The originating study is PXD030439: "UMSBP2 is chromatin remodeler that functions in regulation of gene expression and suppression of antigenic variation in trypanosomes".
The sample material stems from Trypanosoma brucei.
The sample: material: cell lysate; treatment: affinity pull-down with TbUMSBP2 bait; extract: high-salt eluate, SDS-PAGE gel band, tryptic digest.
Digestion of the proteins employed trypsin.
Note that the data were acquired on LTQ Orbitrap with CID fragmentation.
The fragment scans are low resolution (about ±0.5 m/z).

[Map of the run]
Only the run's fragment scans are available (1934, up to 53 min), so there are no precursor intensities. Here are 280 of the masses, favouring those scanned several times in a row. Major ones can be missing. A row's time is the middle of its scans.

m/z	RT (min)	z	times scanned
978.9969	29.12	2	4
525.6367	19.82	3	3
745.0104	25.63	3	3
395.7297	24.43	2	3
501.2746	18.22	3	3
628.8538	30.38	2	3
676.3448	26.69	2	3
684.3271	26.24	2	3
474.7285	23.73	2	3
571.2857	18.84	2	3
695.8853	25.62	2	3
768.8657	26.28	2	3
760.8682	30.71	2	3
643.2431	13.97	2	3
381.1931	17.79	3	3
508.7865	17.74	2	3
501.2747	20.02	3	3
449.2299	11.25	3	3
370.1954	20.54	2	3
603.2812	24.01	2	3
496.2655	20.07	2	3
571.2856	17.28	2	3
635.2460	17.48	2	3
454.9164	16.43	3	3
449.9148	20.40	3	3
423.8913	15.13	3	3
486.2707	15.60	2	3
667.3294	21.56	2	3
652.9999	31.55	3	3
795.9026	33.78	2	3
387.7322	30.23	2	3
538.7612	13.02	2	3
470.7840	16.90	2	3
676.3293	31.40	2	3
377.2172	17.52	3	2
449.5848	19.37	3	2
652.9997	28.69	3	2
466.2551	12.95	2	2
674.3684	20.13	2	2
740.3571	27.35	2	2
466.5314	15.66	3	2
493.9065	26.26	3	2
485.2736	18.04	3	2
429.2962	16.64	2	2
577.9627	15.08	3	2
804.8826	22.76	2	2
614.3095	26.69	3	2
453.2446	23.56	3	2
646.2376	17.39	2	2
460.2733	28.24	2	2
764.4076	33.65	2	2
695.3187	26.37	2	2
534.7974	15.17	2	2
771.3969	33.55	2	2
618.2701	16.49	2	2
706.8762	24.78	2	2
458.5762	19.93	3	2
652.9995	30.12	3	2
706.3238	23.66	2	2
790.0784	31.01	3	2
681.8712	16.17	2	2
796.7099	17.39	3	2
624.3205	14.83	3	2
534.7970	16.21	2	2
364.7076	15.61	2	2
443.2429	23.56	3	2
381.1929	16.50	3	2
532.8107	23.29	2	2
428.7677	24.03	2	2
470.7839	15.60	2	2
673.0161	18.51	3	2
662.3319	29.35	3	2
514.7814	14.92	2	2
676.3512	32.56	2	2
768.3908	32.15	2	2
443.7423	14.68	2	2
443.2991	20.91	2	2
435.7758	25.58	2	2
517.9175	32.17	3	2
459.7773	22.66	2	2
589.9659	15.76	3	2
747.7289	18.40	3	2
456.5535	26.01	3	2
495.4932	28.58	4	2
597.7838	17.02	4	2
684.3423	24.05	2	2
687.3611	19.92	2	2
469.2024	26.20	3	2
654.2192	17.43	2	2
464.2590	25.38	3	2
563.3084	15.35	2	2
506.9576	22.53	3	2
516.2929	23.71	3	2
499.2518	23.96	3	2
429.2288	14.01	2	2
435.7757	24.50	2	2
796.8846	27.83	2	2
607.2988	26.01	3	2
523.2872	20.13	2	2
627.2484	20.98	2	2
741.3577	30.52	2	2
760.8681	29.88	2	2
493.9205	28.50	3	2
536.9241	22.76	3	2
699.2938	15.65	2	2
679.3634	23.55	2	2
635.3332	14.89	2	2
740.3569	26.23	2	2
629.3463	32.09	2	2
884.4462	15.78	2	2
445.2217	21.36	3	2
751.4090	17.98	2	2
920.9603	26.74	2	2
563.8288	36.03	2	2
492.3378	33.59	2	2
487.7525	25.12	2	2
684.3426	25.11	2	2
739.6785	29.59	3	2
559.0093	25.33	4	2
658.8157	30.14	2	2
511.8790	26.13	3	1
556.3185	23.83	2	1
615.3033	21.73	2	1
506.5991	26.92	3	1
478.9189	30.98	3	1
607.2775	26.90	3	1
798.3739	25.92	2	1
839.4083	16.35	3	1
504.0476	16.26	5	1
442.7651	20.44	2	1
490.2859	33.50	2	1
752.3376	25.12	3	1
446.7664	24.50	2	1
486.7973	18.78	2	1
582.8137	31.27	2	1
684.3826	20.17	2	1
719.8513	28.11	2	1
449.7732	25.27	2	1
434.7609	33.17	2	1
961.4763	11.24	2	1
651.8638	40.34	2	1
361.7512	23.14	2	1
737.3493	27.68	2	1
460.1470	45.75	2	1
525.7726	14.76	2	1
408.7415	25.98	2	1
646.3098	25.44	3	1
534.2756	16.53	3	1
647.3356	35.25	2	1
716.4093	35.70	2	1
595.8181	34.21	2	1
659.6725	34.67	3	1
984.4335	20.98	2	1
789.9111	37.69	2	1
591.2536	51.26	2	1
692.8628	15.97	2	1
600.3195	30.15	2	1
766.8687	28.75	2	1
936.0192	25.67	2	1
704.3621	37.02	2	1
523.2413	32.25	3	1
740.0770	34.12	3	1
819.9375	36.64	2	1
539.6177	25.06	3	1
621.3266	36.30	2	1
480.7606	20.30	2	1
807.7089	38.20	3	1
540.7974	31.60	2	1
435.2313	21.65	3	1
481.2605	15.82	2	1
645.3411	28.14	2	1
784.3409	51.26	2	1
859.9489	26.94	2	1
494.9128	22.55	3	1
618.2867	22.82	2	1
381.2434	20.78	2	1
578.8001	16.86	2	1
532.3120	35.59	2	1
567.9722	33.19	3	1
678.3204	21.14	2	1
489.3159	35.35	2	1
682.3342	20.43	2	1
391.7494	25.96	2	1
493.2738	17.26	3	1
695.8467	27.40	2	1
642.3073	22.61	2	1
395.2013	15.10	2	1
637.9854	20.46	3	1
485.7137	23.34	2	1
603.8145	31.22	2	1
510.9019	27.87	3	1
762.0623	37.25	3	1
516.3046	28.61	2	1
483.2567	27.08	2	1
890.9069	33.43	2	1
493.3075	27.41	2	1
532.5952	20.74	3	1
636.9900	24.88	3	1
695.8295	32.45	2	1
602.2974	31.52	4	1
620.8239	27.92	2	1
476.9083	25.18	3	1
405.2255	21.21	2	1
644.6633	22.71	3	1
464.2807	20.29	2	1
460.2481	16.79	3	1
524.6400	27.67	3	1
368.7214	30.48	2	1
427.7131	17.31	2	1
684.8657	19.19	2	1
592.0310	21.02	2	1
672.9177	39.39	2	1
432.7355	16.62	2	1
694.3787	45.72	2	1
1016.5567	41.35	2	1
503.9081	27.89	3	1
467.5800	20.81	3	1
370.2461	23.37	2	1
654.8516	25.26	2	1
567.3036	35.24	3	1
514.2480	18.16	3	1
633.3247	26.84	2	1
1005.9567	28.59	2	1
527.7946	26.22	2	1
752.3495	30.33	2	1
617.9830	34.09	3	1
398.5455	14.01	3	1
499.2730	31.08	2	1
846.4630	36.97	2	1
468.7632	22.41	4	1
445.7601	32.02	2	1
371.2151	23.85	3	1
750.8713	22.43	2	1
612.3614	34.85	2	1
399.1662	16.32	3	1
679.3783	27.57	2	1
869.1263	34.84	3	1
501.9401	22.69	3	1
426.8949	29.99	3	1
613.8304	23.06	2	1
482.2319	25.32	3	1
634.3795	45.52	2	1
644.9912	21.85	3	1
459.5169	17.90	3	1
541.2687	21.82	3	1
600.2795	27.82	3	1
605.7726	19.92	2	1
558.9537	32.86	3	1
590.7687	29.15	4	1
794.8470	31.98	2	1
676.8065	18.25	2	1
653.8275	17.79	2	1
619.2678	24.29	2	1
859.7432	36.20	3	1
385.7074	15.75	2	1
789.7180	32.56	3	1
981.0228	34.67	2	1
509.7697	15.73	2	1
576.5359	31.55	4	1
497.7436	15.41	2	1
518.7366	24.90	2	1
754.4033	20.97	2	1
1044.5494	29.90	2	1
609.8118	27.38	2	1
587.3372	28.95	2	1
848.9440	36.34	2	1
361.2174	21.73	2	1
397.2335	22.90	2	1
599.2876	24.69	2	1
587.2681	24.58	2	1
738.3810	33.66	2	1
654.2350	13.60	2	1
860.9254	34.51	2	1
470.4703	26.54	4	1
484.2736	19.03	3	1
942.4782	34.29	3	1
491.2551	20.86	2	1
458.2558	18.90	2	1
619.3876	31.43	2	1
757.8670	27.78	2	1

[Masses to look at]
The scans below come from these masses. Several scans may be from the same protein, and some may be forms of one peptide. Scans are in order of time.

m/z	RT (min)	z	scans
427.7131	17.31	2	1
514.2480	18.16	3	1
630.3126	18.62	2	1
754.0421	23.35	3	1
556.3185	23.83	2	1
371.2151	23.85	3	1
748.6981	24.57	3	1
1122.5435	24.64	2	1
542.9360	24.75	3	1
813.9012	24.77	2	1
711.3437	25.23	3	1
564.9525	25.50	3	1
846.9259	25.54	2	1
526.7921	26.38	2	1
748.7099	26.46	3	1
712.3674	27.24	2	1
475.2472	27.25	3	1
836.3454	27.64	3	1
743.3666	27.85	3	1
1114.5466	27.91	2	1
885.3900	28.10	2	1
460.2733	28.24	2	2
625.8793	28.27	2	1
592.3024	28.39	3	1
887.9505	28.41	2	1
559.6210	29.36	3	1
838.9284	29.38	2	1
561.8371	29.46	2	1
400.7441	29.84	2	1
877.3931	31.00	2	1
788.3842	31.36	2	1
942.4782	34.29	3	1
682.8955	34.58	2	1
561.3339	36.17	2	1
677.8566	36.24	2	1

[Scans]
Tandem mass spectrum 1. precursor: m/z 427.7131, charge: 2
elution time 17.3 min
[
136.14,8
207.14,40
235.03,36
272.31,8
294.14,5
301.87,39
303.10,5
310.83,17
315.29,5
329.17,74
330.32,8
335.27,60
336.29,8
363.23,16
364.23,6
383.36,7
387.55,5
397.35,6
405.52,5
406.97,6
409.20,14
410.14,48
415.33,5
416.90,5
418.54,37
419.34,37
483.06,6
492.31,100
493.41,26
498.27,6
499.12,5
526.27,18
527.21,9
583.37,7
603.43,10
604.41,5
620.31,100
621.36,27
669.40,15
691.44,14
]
Peptide candidates:
1) YAQYGPR, probability 0.99
Source protein: Trans sialidase, putative (Tb05.29K2.440, Q57VW9)
Ion assignments: 272.31 (y2+) | 329.17 (y3+) | 492.31 (y4+) | 620.31 (y5+) | 310.83 (y5++) | 691.44 (y6+) | 235.03 (b2+) | 363.23 (b3+) | 526.27 (b4+) | 583.37 (b5+) | 207.14 (a2+) | 335.27 (a3+) | 498.27 (a4+) | 418.54 (precursor-H2O++) | 493.41 (y4+ M+1) | 527.21 (b4+ M+1) | 621.36 (y5+ M+1)

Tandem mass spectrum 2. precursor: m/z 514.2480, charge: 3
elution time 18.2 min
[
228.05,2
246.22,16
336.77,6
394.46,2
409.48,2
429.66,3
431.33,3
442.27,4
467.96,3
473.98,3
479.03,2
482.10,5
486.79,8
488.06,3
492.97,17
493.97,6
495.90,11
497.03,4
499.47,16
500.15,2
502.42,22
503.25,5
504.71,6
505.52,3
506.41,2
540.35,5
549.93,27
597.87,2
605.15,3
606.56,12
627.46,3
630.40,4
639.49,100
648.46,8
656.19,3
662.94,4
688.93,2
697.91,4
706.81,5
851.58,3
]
Peptide candidates:
1) ESLLSHSDSSHDVK, probability 0.99
Source protein: Trans sialidase, putative (Tb05.29K2.440, Q57VW9)
Ion assignments: 246.22 (y2+) | 549.93 (y10++) | 606.56 (y11++) | 662.94 (y12++) | 648.46 (b12++) | 639.49 (b12-H2O++) | 502.42 (a5+)

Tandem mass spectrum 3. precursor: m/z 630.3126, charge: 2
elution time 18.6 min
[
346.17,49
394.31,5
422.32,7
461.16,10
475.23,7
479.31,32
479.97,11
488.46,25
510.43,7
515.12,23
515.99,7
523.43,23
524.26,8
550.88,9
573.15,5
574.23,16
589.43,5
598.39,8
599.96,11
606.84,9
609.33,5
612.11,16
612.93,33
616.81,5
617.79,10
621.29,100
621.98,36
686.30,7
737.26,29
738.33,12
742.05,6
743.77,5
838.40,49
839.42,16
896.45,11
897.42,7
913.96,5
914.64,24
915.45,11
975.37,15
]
Peptide candidates:
1) GGVAHTYIDGNR, probability 0.99
Source protein: Trans sialidase, putative (Tb05.29K2.440, Q57VW9)
Ion assignments: 346.17 (y3+) | 461.16 (y4+) | 574.23 (y5+) | 737.26 (y6+) | 838.40 (y7+) | 975.37 (y8+) | 488.46 (y8++) | 422.32 (b5+) | 523.43 (b6+) | 686.30 (b7+) | 914.64 (b9+) | 479.31 (y8-H2O++) | 896.45 (b9-H2O+) | 394.31 (a5+) | 621.29 (precursor-H2O++) | 524.26 (b6+ M+1) | 738.33 (y6+ M+1) | 839.42 (y7+ M+1) | 897.42 (b9-H2O+ M+1) | 915.45 (b9+ M+1)

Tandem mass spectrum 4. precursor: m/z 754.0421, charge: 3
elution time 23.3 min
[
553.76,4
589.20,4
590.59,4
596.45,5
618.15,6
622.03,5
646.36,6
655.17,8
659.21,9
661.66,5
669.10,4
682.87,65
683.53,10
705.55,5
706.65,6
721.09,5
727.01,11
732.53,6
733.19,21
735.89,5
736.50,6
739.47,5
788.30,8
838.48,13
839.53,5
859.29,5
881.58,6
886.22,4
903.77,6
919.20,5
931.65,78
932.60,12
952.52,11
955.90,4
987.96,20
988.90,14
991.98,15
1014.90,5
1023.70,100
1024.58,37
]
Peptide candidates:
1) TIALGETHQSAQAAGWM[Oxidation]SEKK, probability 0.90
Source protein: Trans sialidase, putative (Tb05.29K2.440, Q57VW9)
Ion assignments: 881.58 (y7+) | 952.52 (y8+) | 838.48 (y15++) | 931.65 (y17++) | 987.96 (y18++) | 659.21 (y18+++) | 682.87 (y19+++) | 655.17 (b13++) | 1023.70 (y9+ or y19++)

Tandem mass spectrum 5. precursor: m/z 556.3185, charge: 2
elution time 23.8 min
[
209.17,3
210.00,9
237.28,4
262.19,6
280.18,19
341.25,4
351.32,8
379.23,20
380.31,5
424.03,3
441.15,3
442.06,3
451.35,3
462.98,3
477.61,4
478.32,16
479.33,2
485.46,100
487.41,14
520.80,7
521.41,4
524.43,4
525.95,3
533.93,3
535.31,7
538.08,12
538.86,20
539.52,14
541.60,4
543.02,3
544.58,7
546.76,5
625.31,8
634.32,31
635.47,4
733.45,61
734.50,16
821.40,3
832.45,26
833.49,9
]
Peptide candidates:
1) AAHVVFPVSGK, probability 0.99
Source protein: Trans sialidase, putative (Tb05.29K2.440, Q57VW9)
Ion assignments: 487.41 (y5+) | 634.32 (y6+) | 733.45 (y7+) | 832.45 (y8+) | 485.46 (y9++) | 520.80 (y10++) | 280.18 (b3+) | 379.23 (b4+) | 478.32 (b5+) | 625.31 (b6+) | 821.40 (b8+) | 262.19 (b3-H2O+) | 351.32 (a4+) | 380.31 (b4+ M+1) | 479.33 (b5+ M+1) | 635.47 (y6+ M+1) | 734.50 (y7+ M+1) | 833.49 (y8+ M+1)

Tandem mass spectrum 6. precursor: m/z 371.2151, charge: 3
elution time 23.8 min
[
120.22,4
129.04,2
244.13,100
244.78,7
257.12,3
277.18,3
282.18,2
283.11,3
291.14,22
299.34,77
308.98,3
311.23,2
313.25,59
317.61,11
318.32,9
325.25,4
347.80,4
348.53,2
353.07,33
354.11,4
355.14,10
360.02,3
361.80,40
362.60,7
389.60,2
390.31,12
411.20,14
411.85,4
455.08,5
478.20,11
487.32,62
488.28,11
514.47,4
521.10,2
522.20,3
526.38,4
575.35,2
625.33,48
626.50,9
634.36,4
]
The same neutral mass as scan 5, in a different charge state and at about the same time. Recurring here: scan 5's b5+, b6+, y5+ and y6+.
Peptide candidates:
1) AAHVVFPVSGK, probability 0.99
Source protein: Trans sialidase, putative (Tb05.29K2.440, Q57VW9)
Ion assignments: 291.14 (y3+) | 390.31 (y4+) | 487.32 (y5+) | 244.13 (y5++) | 634.36 (y6+) | 317.61 (y6++) | 478.20 (b5+) | 625.33 (b6+) | 313.25 (b6++) | 361.80 (b7++) | 411.20 (b8++) | 120.22 (F immonium) | 488.28 (y5+ M+1) | 626.50 (b6+ M+1)

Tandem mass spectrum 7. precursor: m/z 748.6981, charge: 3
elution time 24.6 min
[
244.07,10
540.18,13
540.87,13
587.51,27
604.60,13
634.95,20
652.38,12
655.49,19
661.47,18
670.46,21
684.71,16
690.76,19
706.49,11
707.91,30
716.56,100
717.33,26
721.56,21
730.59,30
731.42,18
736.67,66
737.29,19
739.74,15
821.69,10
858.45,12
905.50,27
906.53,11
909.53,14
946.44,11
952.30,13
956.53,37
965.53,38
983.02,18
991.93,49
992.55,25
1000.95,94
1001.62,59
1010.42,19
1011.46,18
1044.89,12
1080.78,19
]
Peptide candidates:
1) KVDGSVM[Oxidation]ALYGTTGEESTSAPK, probability 0.60
Source protein: Trans sialidase, putative (Tb05.29K2.440, Q57VW9), if the peptide is right
Ion assignments: 244.07 (y2+) | 905.50 (y9+) | 540.87 (b10++) | 670.46 (b13++) | 965.53 (b19++) | 1000.95 (b20++) | 655.49 (y13-H2O++) | 661.47 (b13-H2O++) | 956.53 (b19-H2O++) | 991.93 (b20-H2O++) | 906.53 (y9+ M+1)

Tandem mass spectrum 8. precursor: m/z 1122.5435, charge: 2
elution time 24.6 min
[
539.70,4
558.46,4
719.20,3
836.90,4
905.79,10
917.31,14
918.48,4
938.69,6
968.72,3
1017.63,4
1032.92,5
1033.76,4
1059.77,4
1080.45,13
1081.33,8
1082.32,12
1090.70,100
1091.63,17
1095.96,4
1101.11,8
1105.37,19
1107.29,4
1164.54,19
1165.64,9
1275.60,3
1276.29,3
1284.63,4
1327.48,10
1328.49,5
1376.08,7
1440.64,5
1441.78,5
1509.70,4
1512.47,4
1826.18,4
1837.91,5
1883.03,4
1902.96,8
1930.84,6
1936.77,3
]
Peptide candidates:
1) KVDGSVM[Oxidation]ALYGTTGEESTSAPK, probability 0.90
Source protein: Trans sialidase, putative (Tb05.29K2.440, Q57VW9)
Ion assignments: 719.20 (y7+) | 1107.29 (y11+) | 1164.54 (y12+) | 1327.48 (y13+) | 1440.64 (y14+) | 917.31 (b9+) | 1080.45 (b10+) | 918.48 (b9+ M+1) | 1081.33 (b10+ M+1) | 1165.64 (y12+ M+1) | 1328.49 (y13+ M+1) | 1441.78 (y14+ M+1)

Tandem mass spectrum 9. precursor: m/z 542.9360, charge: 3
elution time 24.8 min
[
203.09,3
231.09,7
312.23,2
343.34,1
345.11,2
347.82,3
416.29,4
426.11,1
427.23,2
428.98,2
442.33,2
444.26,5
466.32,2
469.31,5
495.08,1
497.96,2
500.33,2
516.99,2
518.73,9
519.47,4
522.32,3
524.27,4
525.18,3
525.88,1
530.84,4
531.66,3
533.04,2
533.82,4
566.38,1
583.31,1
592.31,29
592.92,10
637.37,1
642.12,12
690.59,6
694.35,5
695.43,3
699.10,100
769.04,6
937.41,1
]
Peptide candidates:
1) TENVFVNEPVADHR, probability 0.99
Source protein: Trans sialidase, putative (Tb05.29K2.440, Q57VW9)
Ion assignments: 312.23 (y2+) | 694.35 (y6+) | 347.82 (y6++) | 469.31 (y8++) | 518.73 (y9++) | 592.31 (y10++) | 642.12 (y11++) | 699.10 (y12++) | 231.09 (b2+) | 444.26 (b4+) | 203.09 (a2+) | 416.29 (a4+)

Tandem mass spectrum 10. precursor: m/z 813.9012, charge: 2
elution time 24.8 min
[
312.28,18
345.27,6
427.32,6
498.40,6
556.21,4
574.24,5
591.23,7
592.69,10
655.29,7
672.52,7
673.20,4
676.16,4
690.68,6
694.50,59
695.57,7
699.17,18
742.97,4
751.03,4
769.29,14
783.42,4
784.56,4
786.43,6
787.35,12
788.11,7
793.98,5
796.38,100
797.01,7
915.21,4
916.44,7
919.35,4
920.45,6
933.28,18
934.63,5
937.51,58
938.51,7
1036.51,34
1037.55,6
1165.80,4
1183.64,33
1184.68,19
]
The same neutral mass as scan 9, in a different charge state and at about the same time. Recurring here: scan 9's y2+, y6+, y10++ and y12++.
Peptide candidates:
1) TENVFVNEPVADHR, probability 0.99
Source protein: Trans sialidase, putative (Tb05.29K2.440, Q57VW9)
Ion assignments: 312.28 (y2+) | 498.40 (y4+) | 694.50 (y6+) | 937.51 (y8+) | 1036.51 (y9+) | 1183.64 (y10+) | 592.69 (y10++) | 699.17 (y12++) | 345.27 (b3+) | 591.23 (b5+) | 920.45 (y8-NH3+) | 1165.80 (y10-H2O+) | 574.24 (b5-NH3+) | 672.52 (b6-H2O+) | 786.43 (b7-H2O+) | 787.35 (b7-NH3+) | 916.44 (b8-NH3+) | 695.57 (y6+ M+1) | 938.51 (y8+ M+1) | 1037.55 (y9+ M+1) | 1184.68 (y10+ M+1)

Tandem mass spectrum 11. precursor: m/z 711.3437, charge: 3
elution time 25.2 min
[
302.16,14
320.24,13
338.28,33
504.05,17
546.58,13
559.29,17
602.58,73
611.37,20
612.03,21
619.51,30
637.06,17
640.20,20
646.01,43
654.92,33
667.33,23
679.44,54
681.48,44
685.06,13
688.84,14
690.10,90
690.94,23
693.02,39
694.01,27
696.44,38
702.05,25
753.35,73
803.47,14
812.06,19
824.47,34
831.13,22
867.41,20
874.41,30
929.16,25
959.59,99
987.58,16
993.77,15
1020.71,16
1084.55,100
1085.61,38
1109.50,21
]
Relative to scan 4, the neutral mass is about 128.10 Da lighter. The peaks in common include that scan's b13++. Shifted by that mass, divided by the ion's charge: that scan's y7+ to 753.35 (y6+ here), y8+ to 824.47 (y7+ here), y17++ to 867.41 (y16++ here), y19+++ to 640.20 (y18+++ here).
Peptide candidates:
1) TIALGETHQSAQAAGWM[Oxidation]SEK, probability 0.98
Source protein: Trans sialidase, putative (Tb05.29K2.440, Q57VW9)
Ion assignments: 696.44 (y5+) | 753.35 (y6+) | 824.47 (y7+) | 867.41 (y16++) | 959.59 (y18++) | 640.20 (y18+++) | 1109.50 (b11+) | 619.51 (b12++) | 654.92 (b13++) | 812.06 (b16++) | 929.16 (b18++) | 993.77 (b19++) | 546.58 (b11-H2O++) | 646.01 (b13-H2O++) | 681.48 (b14-H2O++)

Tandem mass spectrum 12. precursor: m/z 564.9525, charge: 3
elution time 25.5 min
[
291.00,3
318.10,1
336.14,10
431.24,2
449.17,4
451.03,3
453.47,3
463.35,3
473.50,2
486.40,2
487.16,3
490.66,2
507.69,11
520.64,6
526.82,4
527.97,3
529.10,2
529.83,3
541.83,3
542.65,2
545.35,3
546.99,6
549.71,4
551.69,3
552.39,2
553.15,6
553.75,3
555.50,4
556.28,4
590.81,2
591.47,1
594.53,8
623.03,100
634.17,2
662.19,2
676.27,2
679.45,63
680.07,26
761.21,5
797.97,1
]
Peptide candidates:
1) DGYLGM[Oxidation]DGALQGPVKR, probability 0.99
Source protein: Trans sialidase, putative (Tb05.29K2.440, Q57VW9)
Ion assignments: 463.35 (y9++) | 594.53 (y11++) | 623.03 (y12++) | 679.45 (y13++) | 507.69 (y14+++) | 336.14 (b3+) | 449.17 (b4+)

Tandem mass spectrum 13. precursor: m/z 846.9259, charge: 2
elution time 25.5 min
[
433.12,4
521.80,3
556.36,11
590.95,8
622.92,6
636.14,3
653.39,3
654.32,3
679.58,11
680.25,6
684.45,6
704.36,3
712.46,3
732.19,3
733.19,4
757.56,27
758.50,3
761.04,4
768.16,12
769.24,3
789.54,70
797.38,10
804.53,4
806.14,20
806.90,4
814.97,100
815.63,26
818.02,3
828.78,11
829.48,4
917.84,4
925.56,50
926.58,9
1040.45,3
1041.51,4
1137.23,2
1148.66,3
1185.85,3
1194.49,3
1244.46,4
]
Peptide candidates:
1) DGYLGM[Oxidation]DGALQGPVKR, probability 0.99
Source protein: Trans sialidase, putative (Tb05.29K2.440, Q57VW9)
Ion assignments: 556.36 (y5+) | 684.45 (y6+) | 797.38 (y7+) | 925.56 (y9+) | 1040.45 (y10+) | 1244.46 (y12+) | 622.92 (y12++) | 679.58 (y13++) | 761.04 (y14++) | 789.54 (y15++) | 653.39 (b6+) | 768.16 (b7+) | 1194.49 (b12+) | 769.24 (b7+ M+1) | 926.58 (y9+ M+1)

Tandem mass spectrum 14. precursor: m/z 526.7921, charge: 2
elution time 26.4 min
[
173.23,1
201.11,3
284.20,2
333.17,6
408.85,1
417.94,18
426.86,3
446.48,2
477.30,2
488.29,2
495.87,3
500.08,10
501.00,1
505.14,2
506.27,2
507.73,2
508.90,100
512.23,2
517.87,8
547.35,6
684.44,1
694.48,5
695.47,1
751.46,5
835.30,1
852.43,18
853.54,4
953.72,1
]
Peptide candidates:
1) VTTGFTLGTR, probability 0.99
Source protein: Trans sialidase, putative (Tb05.29K2.440, Q57VW9)
Ion assignments: 333.17 (y3+) | 547.35 (y5+) | 694.48 (y6+) | 751.46 (y7+) | 852.43 (y8+) | 426.86 (y8++) | 477.30 (y9++) | 201.11 (b2+) | 506.27 (b5+) | 417.94 (y8-H2O++) | 284.20 (b3-H2O+) | 488.29 (b5-H2O+) | 517.87 (precursor-H2O++) | 695.47 (y6+ M+1) | 853.54 (y8+ M+1)

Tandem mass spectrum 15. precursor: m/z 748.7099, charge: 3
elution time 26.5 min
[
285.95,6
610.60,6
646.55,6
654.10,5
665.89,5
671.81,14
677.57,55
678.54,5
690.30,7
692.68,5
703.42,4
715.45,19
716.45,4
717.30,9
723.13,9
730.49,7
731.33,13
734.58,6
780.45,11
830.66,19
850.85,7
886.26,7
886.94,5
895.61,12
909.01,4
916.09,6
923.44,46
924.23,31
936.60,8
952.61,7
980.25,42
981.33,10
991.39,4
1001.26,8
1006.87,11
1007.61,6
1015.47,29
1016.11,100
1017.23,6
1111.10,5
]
Compared with scan 4, this peptide measures about 16.00 Da lighter. Shifted by that mass, divided by the ion's charge: that scan's y8+ to 936.60, y15++ to 830.66, y17++ to 923.44, y18++ to 980.25, y19+++ to 677.57.
Peptide candidates:
1) TIALGETHQSAQAAGWMSEKK, probability 0.90
Source protein: Trans sialidase, putative (Tb05.29K2.440, Q57VW9)
Ion assignments: 936.60 (y8+) | 1007.61 (y9+) | 830.66 (y15++) | 923.44 (y17++) | 980.25 (y18++) | 1015.47 (y19++) | 677.57 (y19+++) | 715.45 (y20+++) | 690.30 (b14++) | 1006.87 (y19-H2O++ or y19-NH3++)

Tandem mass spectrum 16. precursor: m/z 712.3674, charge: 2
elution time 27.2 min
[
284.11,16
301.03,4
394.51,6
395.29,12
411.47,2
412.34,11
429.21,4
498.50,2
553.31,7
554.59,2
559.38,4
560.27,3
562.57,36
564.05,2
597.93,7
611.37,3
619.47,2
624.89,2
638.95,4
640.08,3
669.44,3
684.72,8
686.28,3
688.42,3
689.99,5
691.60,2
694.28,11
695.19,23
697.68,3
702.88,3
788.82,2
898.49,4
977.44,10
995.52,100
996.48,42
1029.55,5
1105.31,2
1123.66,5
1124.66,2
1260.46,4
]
Peptide candidates:
1) WNKPSSLTDTFK, probability 0.99
Source protein: Trans sialidase, putative (Tb05.29K2.440, Q57VW9)
Ion assignments: 395.29 (y3+) | 611.37 (y5+) | 898.49 (y8+) | 995.52 (y9+) | 1123.66 (y10+) | 562.57 (y10++) | 619.47 (y11++) | 301.03 (b2+) | 429.21 (b3+) | 1029.55 (b9+) | 977.44 (y9-H2O+) | 553.31 (y10-H2O++) | 284.11 (b2-NH3+) | 412.34 (b3-NH3+) | 996.48 (y9+ M+1) | 1124.66 (y10+ M+1)

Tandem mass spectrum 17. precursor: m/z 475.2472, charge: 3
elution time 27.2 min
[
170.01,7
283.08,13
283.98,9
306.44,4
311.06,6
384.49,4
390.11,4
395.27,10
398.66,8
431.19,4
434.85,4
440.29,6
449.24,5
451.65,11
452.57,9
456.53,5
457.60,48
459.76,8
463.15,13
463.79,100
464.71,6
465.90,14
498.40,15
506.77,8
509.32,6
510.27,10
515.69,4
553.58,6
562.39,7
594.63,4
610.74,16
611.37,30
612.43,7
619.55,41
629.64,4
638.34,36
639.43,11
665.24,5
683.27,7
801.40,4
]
Same neutral mass as scan 16, at another charge and at about the same time. Recurring here: scan 16's y3+, y5+, y10++ and y11++.
Peptide candidates:
1) WNKPSSLTDTFK, probability 0.99
Source protein: Trans sialidase, putative (Tb05.29K2.440, Q57VW9)
Ion assignments: 395.27 (y3+) | 510.27 (y4+) | 611.37 (y5+) | 498.40 (y9++) | 562.39 (y10++) | 619.55 (y11++) | 457.60 (b8++) | 283.08 (b2-H2O+) | 509.32 (b4-NH3+) | 612.43 (y5+ M+1)

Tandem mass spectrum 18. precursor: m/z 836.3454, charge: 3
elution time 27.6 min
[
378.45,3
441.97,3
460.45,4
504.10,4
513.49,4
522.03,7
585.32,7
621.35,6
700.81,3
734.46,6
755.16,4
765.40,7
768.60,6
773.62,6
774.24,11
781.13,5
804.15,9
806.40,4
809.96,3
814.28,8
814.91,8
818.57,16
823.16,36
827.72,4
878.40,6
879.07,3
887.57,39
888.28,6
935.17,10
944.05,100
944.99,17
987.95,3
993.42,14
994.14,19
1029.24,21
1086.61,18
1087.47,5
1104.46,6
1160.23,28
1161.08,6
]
Peptide candidates:
1) STFDAVLEDEDEDNGDHGDGQGGK, probability 0.90
Source protein: Trans sialidase, putative (Tb05.29K2.440, Q57VW9)
Ion assignments: 755.16 (y8+) | 700.81 (y14++) | 765.40 (y15++) | 823.16 (y16++) | 887.57 (y17++) | 944.05 (y18++) | 993.42 (y19++) | 1029.24 (y20++) | 1086.61 (y21++) | 1160.23 (y22++) | 522.03 (b5+) | 621.35 (b6+) | 734.46 (b7+) | 935.17 (y18-H2O++ or y18-NH3++)

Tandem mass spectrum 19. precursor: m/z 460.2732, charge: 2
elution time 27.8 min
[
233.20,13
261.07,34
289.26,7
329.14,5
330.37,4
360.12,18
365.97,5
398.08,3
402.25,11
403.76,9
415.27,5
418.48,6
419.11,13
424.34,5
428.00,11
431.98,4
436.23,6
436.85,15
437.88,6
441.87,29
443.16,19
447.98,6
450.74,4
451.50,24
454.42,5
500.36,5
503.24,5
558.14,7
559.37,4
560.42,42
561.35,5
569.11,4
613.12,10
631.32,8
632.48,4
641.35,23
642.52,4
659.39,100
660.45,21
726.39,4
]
Peptide candidates:
1) LFVGTIGGR, probability 0.99
Source protein: Trans sialidase, putative (Tb05.29K2.440, Q57VW9)
Ion assignments: 289.26 (y3+) | 402.25 (y4+) | 503.24 (y5+) | 560.42 (y6+) | 659.39 (y7+) | 403.76 (y8++) | 261.07 (b2+) | 360.12 (b3+) | 631.32 (b6+) | 641.35 (y7-H2O+) | 500.36 (b5-H2O+) | 233.20 (a2+) | 451.50 (precursor-H2O++) | 561.35 (y6+ M+1) | 632.48 (b6+ M+1) | 642.52 (y7-H2O+ M+1) | 660.45 (y7+ M+1)

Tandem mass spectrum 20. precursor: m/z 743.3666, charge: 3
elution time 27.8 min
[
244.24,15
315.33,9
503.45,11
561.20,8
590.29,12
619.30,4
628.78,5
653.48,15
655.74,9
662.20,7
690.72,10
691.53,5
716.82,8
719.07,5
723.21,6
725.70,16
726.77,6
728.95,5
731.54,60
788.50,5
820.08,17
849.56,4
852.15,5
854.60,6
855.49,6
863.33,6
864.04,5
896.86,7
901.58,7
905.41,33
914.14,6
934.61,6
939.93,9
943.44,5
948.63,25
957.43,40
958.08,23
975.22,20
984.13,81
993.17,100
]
Peptide candidates:
1) KVDGSVMALYGTTGEESTSAPK, probability 0.99
Source protein: Trans sialidase, putative (Tb05.29K2.440, Q57VW9)
Ion assignments: 244.24 (y2+) | 315.33 (y3+) | 503.45 (y5+) | 590.29 (y6+) | 905.41 (y9+) | 943.44 (y19++) | 788.50 (b8+) | 901.58 (b9+) | 690.72 (b14++) | 820.08 (b16++) | 914.14 (b18++) | 957.43 (b19++) | 993.17 (b20++) | 934.61 (y19-H2O++) | 653.48 (b13-H2O++) | 854.60 (b17-H2O++) | 948.63 (b19-H2O++) | 984.13 (b20-H2O++) | 655.74 (y13-H2O++ or y13-NH3++)

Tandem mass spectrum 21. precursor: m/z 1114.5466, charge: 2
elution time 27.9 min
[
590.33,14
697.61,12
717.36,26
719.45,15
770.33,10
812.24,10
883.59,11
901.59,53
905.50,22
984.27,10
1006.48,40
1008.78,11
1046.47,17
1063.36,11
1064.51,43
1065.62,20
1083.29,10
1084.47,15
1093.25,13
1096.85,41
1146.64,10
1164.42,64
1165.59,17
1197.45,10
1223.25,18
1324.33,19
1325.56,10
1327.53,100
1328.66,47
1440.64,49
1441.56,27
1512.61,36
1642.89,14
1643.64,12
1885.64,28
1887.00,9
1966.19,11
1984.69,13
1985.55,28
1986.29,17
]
The same neutral mass as scan 20, in a different charge state and at about the same time. Shared peaks include that scan's b9+, y6+ and y9+.
Peptide candidates:
1) KVDGSVMALYGTTGEESTSAPK, probability 0.99
Source protein: Trans sialidase, putative (Tb05.29K2.440, Q57VW9)
Ion assignments: 590.33 (y6+) | 719.45 (y7+) | 905.50 (y9+) | 1006.48 (y10+) | 1164.42 (y12+) | 1327.53 (y13+) | 1440.64 (y14+) | 1642.89 (y16+) | 1885.64 (y19+) | 717.36 (b7+) | 901.59 (b9+) | 1064.51 (b10+) | 1984.69 (b20+) | 1146.64 (y12-H2O+) | 770.33 (b8-H2O+) | 883.59 (b9-H2O+) | 1046.47 (b10-H2O+) | 1065.62 (b10+ M+1) | 1165.59 (y12+ M+1) | 1328.66 (y13+ M+1) | 1441.56 (y14+ M+1)

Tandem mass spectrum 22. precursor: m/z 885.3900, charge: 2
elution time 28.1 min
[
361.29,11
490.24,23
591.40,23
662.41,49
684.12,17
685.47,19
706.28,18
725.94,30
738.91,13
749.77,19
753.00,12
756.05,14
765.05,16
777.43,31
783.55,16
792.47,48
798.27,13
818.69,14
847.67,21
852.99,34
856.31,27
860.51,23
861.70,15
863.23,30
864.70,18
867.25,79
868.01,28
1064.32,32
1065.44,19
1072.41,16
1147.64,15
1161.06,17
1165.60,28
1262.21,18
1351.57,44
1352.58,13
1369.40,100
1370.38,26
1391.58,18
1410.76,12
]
Peptide candidates:
1) SVDVGM[Oxidation]TWTDATEGER, probability 0.99
Source protein: Trans sialidase, putative (Tb05.29K2.440, Q57VW9)
Ion assignments: 361.29 (y3+) | 490.24 (y4+) | 591.40 (y5+) | 662.41 (y6+) | 777.43 (y7+) | 1064.32 (y9+) | 1165.60 (y10+) | 1369.40 (y12+) | 685.47 (y12++) | 792.47 (y14++) | 706.28 (b7+) | 860.51 (y8-H2O+) | 1147.64 (y10-H2O+) | 783.55 (y14-H2O++) | 1391.58 (b13-H2O+) | 861.70 (y8-H2O+ M+1) | 1065.44 (y9+ M+1) | 1370.38 (y12+ M+1)

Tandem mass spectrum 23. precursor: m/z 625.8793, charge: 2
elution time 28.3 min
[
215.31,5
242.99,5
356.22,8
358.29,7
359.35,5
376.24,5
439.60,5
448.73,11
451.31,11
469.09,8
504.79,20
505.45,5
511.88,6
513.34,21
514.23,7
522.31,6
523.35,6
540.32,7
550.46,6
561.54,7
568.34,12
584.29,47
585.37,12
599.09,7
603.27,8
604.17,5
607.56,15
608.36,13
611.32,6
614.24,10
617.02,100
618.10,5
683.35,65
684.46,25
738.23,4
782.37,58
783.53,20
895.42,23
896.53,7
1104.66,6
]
Peptide candidates:
1) ELLLVVAHQTK, probability 0.99
Source protein: Trans sialidase, putative (Tb05.29K2.440, Q57VW9)
Ion assignments: 376.24 (y3+) | 513.34 (y4+) | 584.29 (y5+) | 683.35 (y6+) | 782.37 (y7+) | 895.42 (y8+) | 448.73 (y8++) | 504.79 (y9++) | 561.54 (y10++) | 242.99 (b2+) | 356.22 (b3+) | 469.09 (b4+) | 568.34 (b5+) | 358.29 (y3-H2O+) | 451.31 (b4-H2O+) | 550.46 (b5-H2O+) | 540.32 (a5+) | 617.02 (precursor-H2O++) | 514.23 (y4+ M+1) | 585.37 (y5+ M+1) | 684.46 (y6+ M+1) | 783.53 (y7+ M+1) | 896.53 (y8+ M+1)

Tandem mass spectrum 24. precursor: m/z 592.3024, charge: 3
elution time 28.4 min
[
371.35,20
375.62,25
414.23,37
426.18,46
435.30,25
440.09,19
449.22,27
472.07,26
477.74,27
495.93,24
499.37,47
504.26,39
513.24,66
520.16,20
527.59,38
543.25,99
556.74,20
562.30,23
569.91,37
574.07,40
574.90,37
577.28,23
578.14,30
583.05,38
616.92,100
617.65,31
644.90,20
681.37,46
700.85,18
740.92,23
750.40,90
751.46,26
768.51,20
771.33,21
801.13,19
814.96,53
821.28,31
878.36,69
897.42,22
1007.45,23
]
Peptide candidates:
1) AKDVEPQEGAFDLEVK, probability 0.99
Source protein: Trans sialidase, putative (Tb05.29K2.440, Q57VW9)
Ion assignments: 750.40 (y6+) | 821.28 (y7+) | 878.36 (y8+) | 1007.45 (y9+) | 504.26 (y9++) | 616.92 (y11++) | 681.37 (y12++) | 414.23 (b4+) | 543.25 (b5+) | 768.51 (b7+) | 897.42 (b8+) | 449.22 (b8++) | 477.74 (b9++) | 513.24 (b10++) | 700.85 (b13++) | 814.96 (b15++) | 440.09 (y8++ or b8-H2O++) | 751.46 (y6+ M+1)

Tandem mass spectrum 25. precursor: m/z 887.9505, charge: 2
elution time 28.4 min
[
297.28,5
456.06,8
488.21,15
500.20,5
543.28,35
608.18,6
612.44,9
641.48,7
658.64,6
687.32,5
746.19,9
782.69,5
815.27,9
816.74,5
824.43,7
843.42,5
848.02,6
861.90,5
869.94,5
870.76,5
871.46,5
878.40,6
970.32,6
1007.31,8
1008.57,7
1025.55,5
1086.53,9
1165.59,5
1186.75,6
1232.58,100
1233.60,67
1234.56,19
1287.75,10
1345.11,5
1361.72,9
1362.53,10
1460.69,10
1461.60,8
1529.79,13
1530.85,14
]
Same neutral mass as scan 24, in a different charge state and at about the same time. The peaks in common include that scan's b5+, b15++ and y8+.
Peptide candidates:
1) AKDVEPQEGAFDLEVK, probability 0.99
Source protein: Trans sialidase, putative (Tb05.29K2.440, Q57VW9)
Ion assignments: 488.21 (y4+) | 878.40 (y8+) | 1232.58 (y11+) | 1361.72 (y12+) | 1460.69 (y13+) | 543.28 (b5+) | 1025.55 (b10+) | 1287.75 (b12+) | 1529.79 (b14+) | 815.27 (b15++) | 843.42 (y15-H2O++) | 297.28 (b3-H2O+) | 1008.57 (b10-NH3+) | 612.44 (a6+) | 1233.60 (y11+ M+1) | 1461.60 (y13+ M+1) | 1530.85 (b14+ M+1)

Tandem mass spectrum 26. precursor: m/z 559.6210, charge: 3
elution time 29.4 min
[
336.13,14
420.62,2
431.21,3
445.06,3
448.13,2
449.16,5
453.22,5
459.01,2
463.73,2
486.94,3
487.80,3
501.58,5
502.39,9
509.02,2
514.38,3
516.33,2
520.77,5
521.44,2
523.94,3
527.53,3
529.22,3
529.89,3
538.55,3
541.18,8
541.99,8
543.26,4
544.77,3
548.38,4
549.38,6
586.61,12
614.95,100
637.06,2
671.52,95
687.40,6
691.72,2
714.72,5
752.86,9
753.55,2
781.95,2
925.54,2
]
Against scan 12, this peptide measures about 15.99 Da lighter. Recurring here: scan 12's b3+ and b4+. Moved by the same mass, divided by the ion's charge: that scan's y11++ to 586.61, y12++ to 614.95, y13++ to 671.52, y14+++ to 502.39.
Peptide candidates:
1) DGYLGMDGALQGPVKR, probability 0.90
Source protein: Trans sialidase, putative (Tb05.29K2.440, Q57VW9)
Ion assignments: 925.54 (y9+) | 520.77 (y10++) | 586.61 (y11++) | 614.95 (y12++) | 671.52 (y13++) | 752.86 (y14++) | 502.39 (y14+++) | 336.13 (b3+) | 449.16 (b4+) | 431.21 (b4-H2O+)

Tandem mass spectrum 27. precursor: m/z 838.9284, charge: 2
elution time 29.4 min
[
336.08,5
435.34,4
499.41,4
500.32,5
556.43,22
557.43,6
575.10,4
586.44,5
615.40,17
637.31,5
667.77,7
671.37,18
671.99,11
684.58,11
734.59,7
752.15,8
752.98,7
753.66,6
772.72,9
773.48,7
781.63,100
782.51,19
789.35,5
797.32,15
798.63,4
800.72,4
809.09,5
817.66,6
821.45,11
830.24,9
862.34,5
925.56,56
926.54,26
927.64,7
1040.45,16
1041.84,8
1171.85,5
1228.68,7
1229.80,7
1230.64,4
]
Same neutral mass as scan 26, at another charge and at about the same time. The peaks in common include scan 26's b3+, y9+, y11++ and y13++.
Peptide candidates:
1) DGYLGMDGALQGPVKR, probability 0.99
Source protein: Trans sialidase, putative (Tb05.29K2.440, Q57VW9)
Ion assignments: 499.41 (y4+) | 556.43 (y5+) | 684.58 (y6+) | 797.32 (y7+) | 925.56 (y9+) | 1040.45 (y10+) | 586.44 (y11++) | 1228.68 (y12+) | 671.37 (y13++) | 781.63 (y15++) | 336.08 (b3+) | 637.31 (b6+) | 862.34 (b9-H2O+) | 830.24 (precursor-H2O++) | 557.43 (y5+ M+1) | 926.54 (y9+ M+1) | 1229.80 (y12+ M+1)

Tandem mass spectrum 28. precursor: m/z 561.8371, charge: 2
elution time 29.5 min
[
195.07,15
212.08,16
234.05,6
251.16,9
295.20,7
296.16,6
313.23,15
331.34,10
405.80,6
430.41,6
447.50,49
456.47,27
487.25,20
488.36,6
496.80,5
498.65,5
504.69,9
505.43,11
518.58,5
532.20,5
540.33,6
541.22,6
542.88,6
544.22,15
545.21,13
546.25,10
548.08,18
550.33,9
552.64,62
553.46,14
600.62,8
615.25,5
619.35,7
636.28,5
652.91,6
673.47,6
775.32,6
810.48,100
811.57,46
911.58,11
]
Peptide candidates:
1) NPTPLLGVGVR, probability 0.99
Source protein: Trans sialidase, putative (Tb05.29K2.440, Q57VW9)
Ion assignments: 331.34 (y3+) | 430.41 (y4+) | 487.25 (y5+) | 600.62 (y6+) | 810.48 (y8+) | 405.80 (y8++) | 911.58 (y9+) | 456.47 (y9++) | 504.69 (y10++) | 212.08 (b2+) | 636.28 (b6+) | 447.50 (y9-H2O++) | 195.07 (b2-NH3+) | 295.20 (b3-H2O+) | 619.35 (b6-NH3+) | 775.32 (b8-NH3+) | 313.23 (b3+ or y3-H2O+) | 552.64 (precursor-H2O++) | 488.36 (y5+ M+1) | 811.57 (y8+ M+1)

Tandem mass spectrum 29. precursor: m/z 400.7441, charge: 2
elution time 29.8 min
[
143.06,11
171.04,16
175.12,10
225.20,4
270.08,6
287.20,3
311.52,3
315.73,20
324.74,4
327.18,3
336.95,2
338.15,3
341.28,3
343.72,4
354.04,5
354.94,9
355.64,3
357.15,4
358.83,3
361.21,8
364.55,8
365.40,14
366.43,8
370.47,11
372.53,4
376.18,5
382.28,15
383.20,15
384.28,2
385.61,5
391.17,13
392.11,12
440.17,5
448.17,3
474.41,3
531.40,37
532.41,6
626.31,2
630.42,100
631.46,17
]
Peptide candidates:
1) AVVGLWR, probability 0.99
Source protein: Trans sialidase, putative (Tb05.29K2.440, Q57VW9)
Ion assignments: 175.12 (y1+) | 361.21 (y2+) | 474.41 (y3+) | 531.40 (y4+) | 630.42 (y5+) | 315.73 (y5++) | 365.40 (y6++) | 171.04 (b2+) | 270.08 (b3+) | 327.18 (b4+) | 440.17 (b5+) | 626.31 (b6+) | 143.06 (a2+) | 532.41 (y4+ M+1) | 631.46 (y5+ M+1)

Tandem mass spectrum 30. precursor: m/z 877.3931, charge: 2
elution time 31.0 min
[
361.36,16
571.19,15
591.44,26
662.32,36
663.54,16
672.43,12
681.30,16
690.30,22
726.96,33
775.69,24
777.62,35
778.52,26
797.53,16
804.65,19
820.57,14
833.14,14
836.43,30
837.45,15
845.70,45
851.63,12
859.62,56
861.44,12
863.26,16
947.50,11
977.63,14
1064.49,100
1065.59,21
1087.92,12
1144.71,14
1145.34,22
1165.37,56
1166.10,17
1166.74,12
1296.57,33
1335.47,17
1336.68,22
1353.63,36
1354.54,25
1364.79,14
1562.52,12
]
Compared with scan 22, the neutral mass is about 15.99 Da lighter. The peaks in common include scan 22's y3+, y5+, y6+, y9+ and y10+. Moved by the same mass: that scan's b7+ to 690.30, y12+ to 1353.63.
Peptide candidates:
1) SVDVGMTWTDATEGER, probability 0.99
Source protein: Trans sialidase, putative (Tb05.29K2.440, Q57VW9)
Ion assignments: 361.36 (y3+) | 591.44 (y5+) | 662.32 (y6+) | 1064.49 (y9+) | 1165.37 (y10+) | 1296.57 (y11+) | 1353.63 (y12+) | 726.96 (y13++) | 690.30 (b7+) | 861.44 (y8-NH3+) | 571.19 (b6-H2O+) | 672.43 (b7-H2O+) | 1065.59 (y9+ M+1) | 1354.54 (y12+ M+1)

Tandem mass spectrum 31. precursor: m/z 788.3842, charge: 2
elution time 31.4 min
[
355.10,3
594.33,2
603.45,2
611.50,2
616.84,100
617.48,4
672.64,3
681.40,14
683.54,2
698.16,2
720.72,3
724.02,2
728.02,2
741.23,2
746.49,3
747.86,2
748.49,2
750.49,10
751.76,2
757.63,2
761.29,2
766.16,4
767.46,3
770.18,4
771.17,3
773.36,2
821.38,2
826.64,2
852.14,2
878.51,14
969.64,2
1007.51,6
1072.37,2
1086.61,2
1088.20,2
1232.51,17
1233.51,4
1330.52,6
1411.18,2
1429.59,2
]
Relative to scan 24, this peptide measures about 199.13 Da lighter. Shared peaks include scan 24's y6+, y7+, y8+, y9+ and y11++.
Peptide candidates:
1) DVEPQEGAFDLEVK, probability 0.99
Source protein: Trans sialidase, putative (Tb05.29K2.440, Q57VW9)
Ion assignments: 603.45 (y5+) | 750.49 (y6+) | 821.38 (y7+) | 878.51 (y8+) | 1007.51 (y9+) | 1232.51 (y11+) | 616.84 (y11++) | 1330.52 (b12+) | 1429.59 (b13+) | 681.40 (b6-NH3+ or y12++) | 1233.51 (y11+ M+1)

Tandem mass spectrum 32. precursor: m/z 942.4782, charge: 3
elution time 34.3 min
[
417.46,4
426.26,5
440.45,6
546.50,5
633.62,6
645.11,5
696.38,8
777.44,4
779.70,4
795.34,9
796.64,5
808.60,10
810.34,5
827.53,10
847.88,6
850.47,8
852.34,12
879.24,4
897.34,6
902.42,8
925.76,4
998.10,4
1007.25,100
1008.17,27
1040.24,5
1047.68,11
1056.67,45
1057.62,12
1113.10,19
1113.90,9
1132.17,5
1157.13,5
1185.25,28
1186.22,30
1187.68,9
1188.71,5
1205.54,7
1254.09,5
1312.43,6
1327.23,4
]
Peptide candidates:
1) VGDGQGSIVPLSQSAEIHEIYVGANER, probability 0.90
Source protein: Trans sialidase, putative (Tb05.29K2.440, Q57VW9)
Ion assignments: 808.60 (y7+) | 1187.68 (y10+) | 902.42 (y16++) | 1007.25 (y18++) | 1056.67 (y19++) | 1113.10 (y20++) | 1185.25 (y22++) | 852.34 (y24+++) | 998.10 (y18-H2O++) | 1047.68 (y19-H2O++) | 696.38 (b8-H2O+) | 795.34 (b9-H2O+) | 1188.71 (y10+ M+1)

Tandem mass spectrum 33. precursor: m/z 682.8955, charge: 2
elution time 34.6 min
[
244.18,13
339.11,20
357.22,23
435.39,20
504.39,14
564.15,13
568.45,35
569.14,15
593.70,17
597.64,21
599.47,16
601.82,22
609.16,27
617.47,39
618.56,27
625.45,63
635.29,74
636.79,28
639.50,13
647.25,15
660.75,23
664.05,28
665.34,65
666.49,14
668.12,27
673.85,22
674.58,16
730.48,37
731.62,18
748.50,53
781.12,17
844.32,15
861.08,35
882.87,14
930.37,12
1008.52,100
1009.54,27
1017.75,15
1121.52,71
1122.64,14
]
Peptide candidates:
1) DKIFLLSLSSNK, probability 0.99
Source protein: Trans sialidase, putative (Tb05.29K2.440, Q57VW9)
Ion assignments: 435.39 (y4+) | 635.29 (y6+) | 748.50 (y7+) | 1008.52 (y9+) | 1121.52 (y10+) | 625.45 (y11++) | 244.18 (b2+) | 357.22 (b3+) | 504.39 (b4+) | 617.47 (b5+) | 730.48 (b6+) | 1017.75 (b9+) | 339.11 (b3-H2O+) | 599.47 (b5-H2O+) | 673.85 (precursor-H2O++) | 731.62 (b6+ M+1) | 1009.54 (y9+ M+1) | 1122.64 (y10+ M+1)

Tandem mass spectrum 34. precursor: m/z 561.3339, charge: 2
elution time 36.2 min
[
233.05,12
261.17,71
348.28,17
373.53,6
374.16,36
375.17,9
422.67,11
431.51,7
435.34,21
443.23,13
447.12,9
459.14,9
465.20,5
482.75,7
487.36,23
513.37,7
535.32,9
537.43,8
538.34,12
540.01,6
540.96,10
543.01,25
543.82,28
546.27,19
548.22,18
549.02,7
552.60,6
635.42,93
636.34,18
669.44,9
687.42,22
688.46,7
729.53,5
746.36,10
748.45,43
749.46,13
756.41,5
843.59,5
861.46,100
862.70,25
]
Relative to scan 33, the neutral mass is about 243.12 Da lighter. Recurring here: that scan's y4+, y6+ and y7+. Shifted by that mass: that scan's b5+ to 374.16 (b3+ here), b6+ to 487.36 (b4+ here).
Peptide candidates:
1) IFLLSLSSNK, probability 0.99
Source protein: Trans sialidase, putative (Tb05.29K2.440, Q57VW9)
Ion assignments: 348.28 (y3+) | 435.34 (y4+) | 548.22 (y5+) | 635.42 (y6+) | 748.45 (y7+) | 861.46 (y8+) | 431.51 (y8++) | 374.16 (b3+) | 487.36 (b4+) | 687.42 (b6+) | 669.44 (b6-H2O+) | 756.41 (b7-H2O+) | 233.05 (a2+) | 261.17 (y2+ or b2+) | 375.17 (b3+ M+1) | 636.34 (y6+ M+1) | 688.46 (b6+ M+1) | 749.46 (y7+ M+1)

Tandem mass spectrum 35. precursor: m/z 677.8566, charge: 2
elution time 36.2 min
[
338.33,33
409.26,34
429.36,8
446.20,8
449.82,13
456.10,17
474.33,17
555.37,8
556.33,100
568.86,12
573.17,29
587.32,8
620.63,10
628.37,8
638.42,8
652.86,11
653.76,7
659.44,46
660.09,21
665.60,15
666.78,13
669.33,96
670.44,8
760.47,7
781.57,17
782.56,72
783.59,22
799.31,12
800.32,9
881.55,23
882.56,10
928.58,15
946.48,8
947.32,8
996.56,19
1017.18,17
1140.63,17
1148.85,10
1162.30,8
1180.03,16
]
Peptide candidates:
1) VDGSDVILFAYR, probability 0.99
Source protein: Trans sialidase, putative (Tb05.29K2.440, Q57VW9)
Ion assignments: 338.33 (y2+) | 409.26 (y3+) | 556.33 (y4+) | 782.56 (y6+) | 881.55 (y7+) | 996.56 (y8+) | 1140.63 (y10+) | 628.37 (y11++) | 474.33 (b5+) | 573.17 (b6+) | 799.31 (b8+) | 946.48 (b9+) | 456.10 (b5-H2O+) | 555.37 (b6-H2O+) | 781.57 (b8-H2O+) | 928.58 (b9-H2O+) | 446.20 (a5+) | 783.59 (y6+ M+1) | 882.56 (y7+ M+1)

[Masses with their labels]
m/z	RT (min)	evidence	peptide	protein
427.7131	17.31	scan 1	YAQYGPR	Tb05.29K2.440
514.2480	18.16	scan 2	ESLLSHSDSSHDVK	Tb05.29K2.440
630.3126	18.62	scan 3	GGVAHTYIDGNR	Tb05.29K2.440
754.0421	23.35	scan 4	TIALGETHQSAQAAGWM[Oxidation]SEKK	Tb05.29K2.440
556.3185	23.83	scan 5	AAHVVFPVSGK	Tb05.29K2.440
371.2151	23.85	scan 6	AAHVVFPVSGK	Tb05.29K2.440
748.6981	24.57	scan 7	KVDGSVM[Oxidation]ALYGTTGEESTSAPK (uncertain)	Tb05.29K2.440, if the peptide is right
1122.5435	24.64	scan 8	KVDGSVM[Oxidation]ALYGTTGEESTSAPK	Tb05.29K2.440
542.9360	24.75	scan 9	TENVFVNEPVADHR	Tb05.29K2.440
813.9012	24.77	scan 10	TENVFVNEPVADHR	Tb05.29K2.440
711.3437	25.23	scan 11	TIALGETHQSAQAAGWM[Oxidation]SEK	Tb05.29K2.440
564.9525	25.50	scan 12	DGYLGM[Oxidation]DGALQGPVKR	Tb05.29K2.440
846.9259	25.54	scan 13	DGYLGM[Oxidation]DGALQGPVKR	Tb05.29K2.440
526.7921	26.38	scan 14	VTTGFTLGTR	Tb05.29K2.440
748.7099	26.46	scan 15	TIALGETHQSAQAAGWMSEKK	Tb05.29K2.440
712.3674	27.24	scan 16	WNKPSSLTDTFK	Tb05.29K2.440
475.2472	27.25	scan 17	WNKPSSLTDTFK	Tb05.29K2.440
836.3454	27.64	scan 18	STFDAVLEDEDEDNGDHGDGQGGK	Tb05.29K2.440
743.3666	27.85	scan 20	KVDGSVMALYGTTGEESTSAPK	Tb05.29K2.440
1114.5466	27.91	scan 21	KVDGSVMALYGTTGEESTSAPK	Tb05.29K2.440
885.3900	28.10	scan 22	SVDVGM[Oxidation]TWTDATEGER	Tb05.29K2.440
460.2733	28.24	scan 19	LFVGTIGGR	Tb05.29K2.440
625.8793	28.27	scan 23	ELLLVVAHQTK	Tb05.29K2.440
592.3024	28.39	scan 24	AKDVEPQEGAFDLEVK	Tb05.29K2.440
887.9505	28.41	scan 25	AKDVEPQEGAFDLEVK	Tb05.29K2.440
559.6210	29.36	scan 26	DGYLGMDGALQGPVKR	Tb05.29K2.440
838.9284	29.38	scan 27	DGYLGMDGALQGPVKR	Tb05.29K2.440
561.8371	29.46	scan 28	NPTPLLGVGVR	Tb05.29K2.440
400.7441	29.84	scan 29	AVVGLWR	Tb05.29K2.440
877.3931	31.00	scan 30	SVDVGMTWTDATEGER	Tb05.29K2.440
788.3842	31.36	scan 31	DVEPQEGAFDLEVK	Tb05.29K2.440
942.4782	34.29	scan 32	VGDGQGSIVPLSQSAEIHEIYVGANER	Tb05.29K2.440
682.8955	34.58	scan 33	DKIFLLSLSSNK	Tb05.29K2.440
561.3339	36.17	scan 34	IFLLSLSSNK	Tb05.29K2.440
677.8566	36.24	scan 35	VDGSDVILFAYR	Tb05.29K2.440

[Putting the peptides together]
- Scans 1, 2, 3, 4, 5, 6, 8, 9, 10, 11, 12, 13, 14, 15, 16, 17, 18, 19, 20, 21, 22, 23, 24, 25, 26, 27, 28, 29, 30, 31, 32, 33, 34 and 35: 23 peptides of Trans sialidase, putative (Tb05.29K2.440, Q57VW9). These scans cover residues 61-74, 112-132, 135-155, 161-197, 207-218, 293-303, 309-324, 347-358, 435-463, 485-521, 548-558, 605-643 and 683-706 of its 775 residues. Scan 7 may belong here too.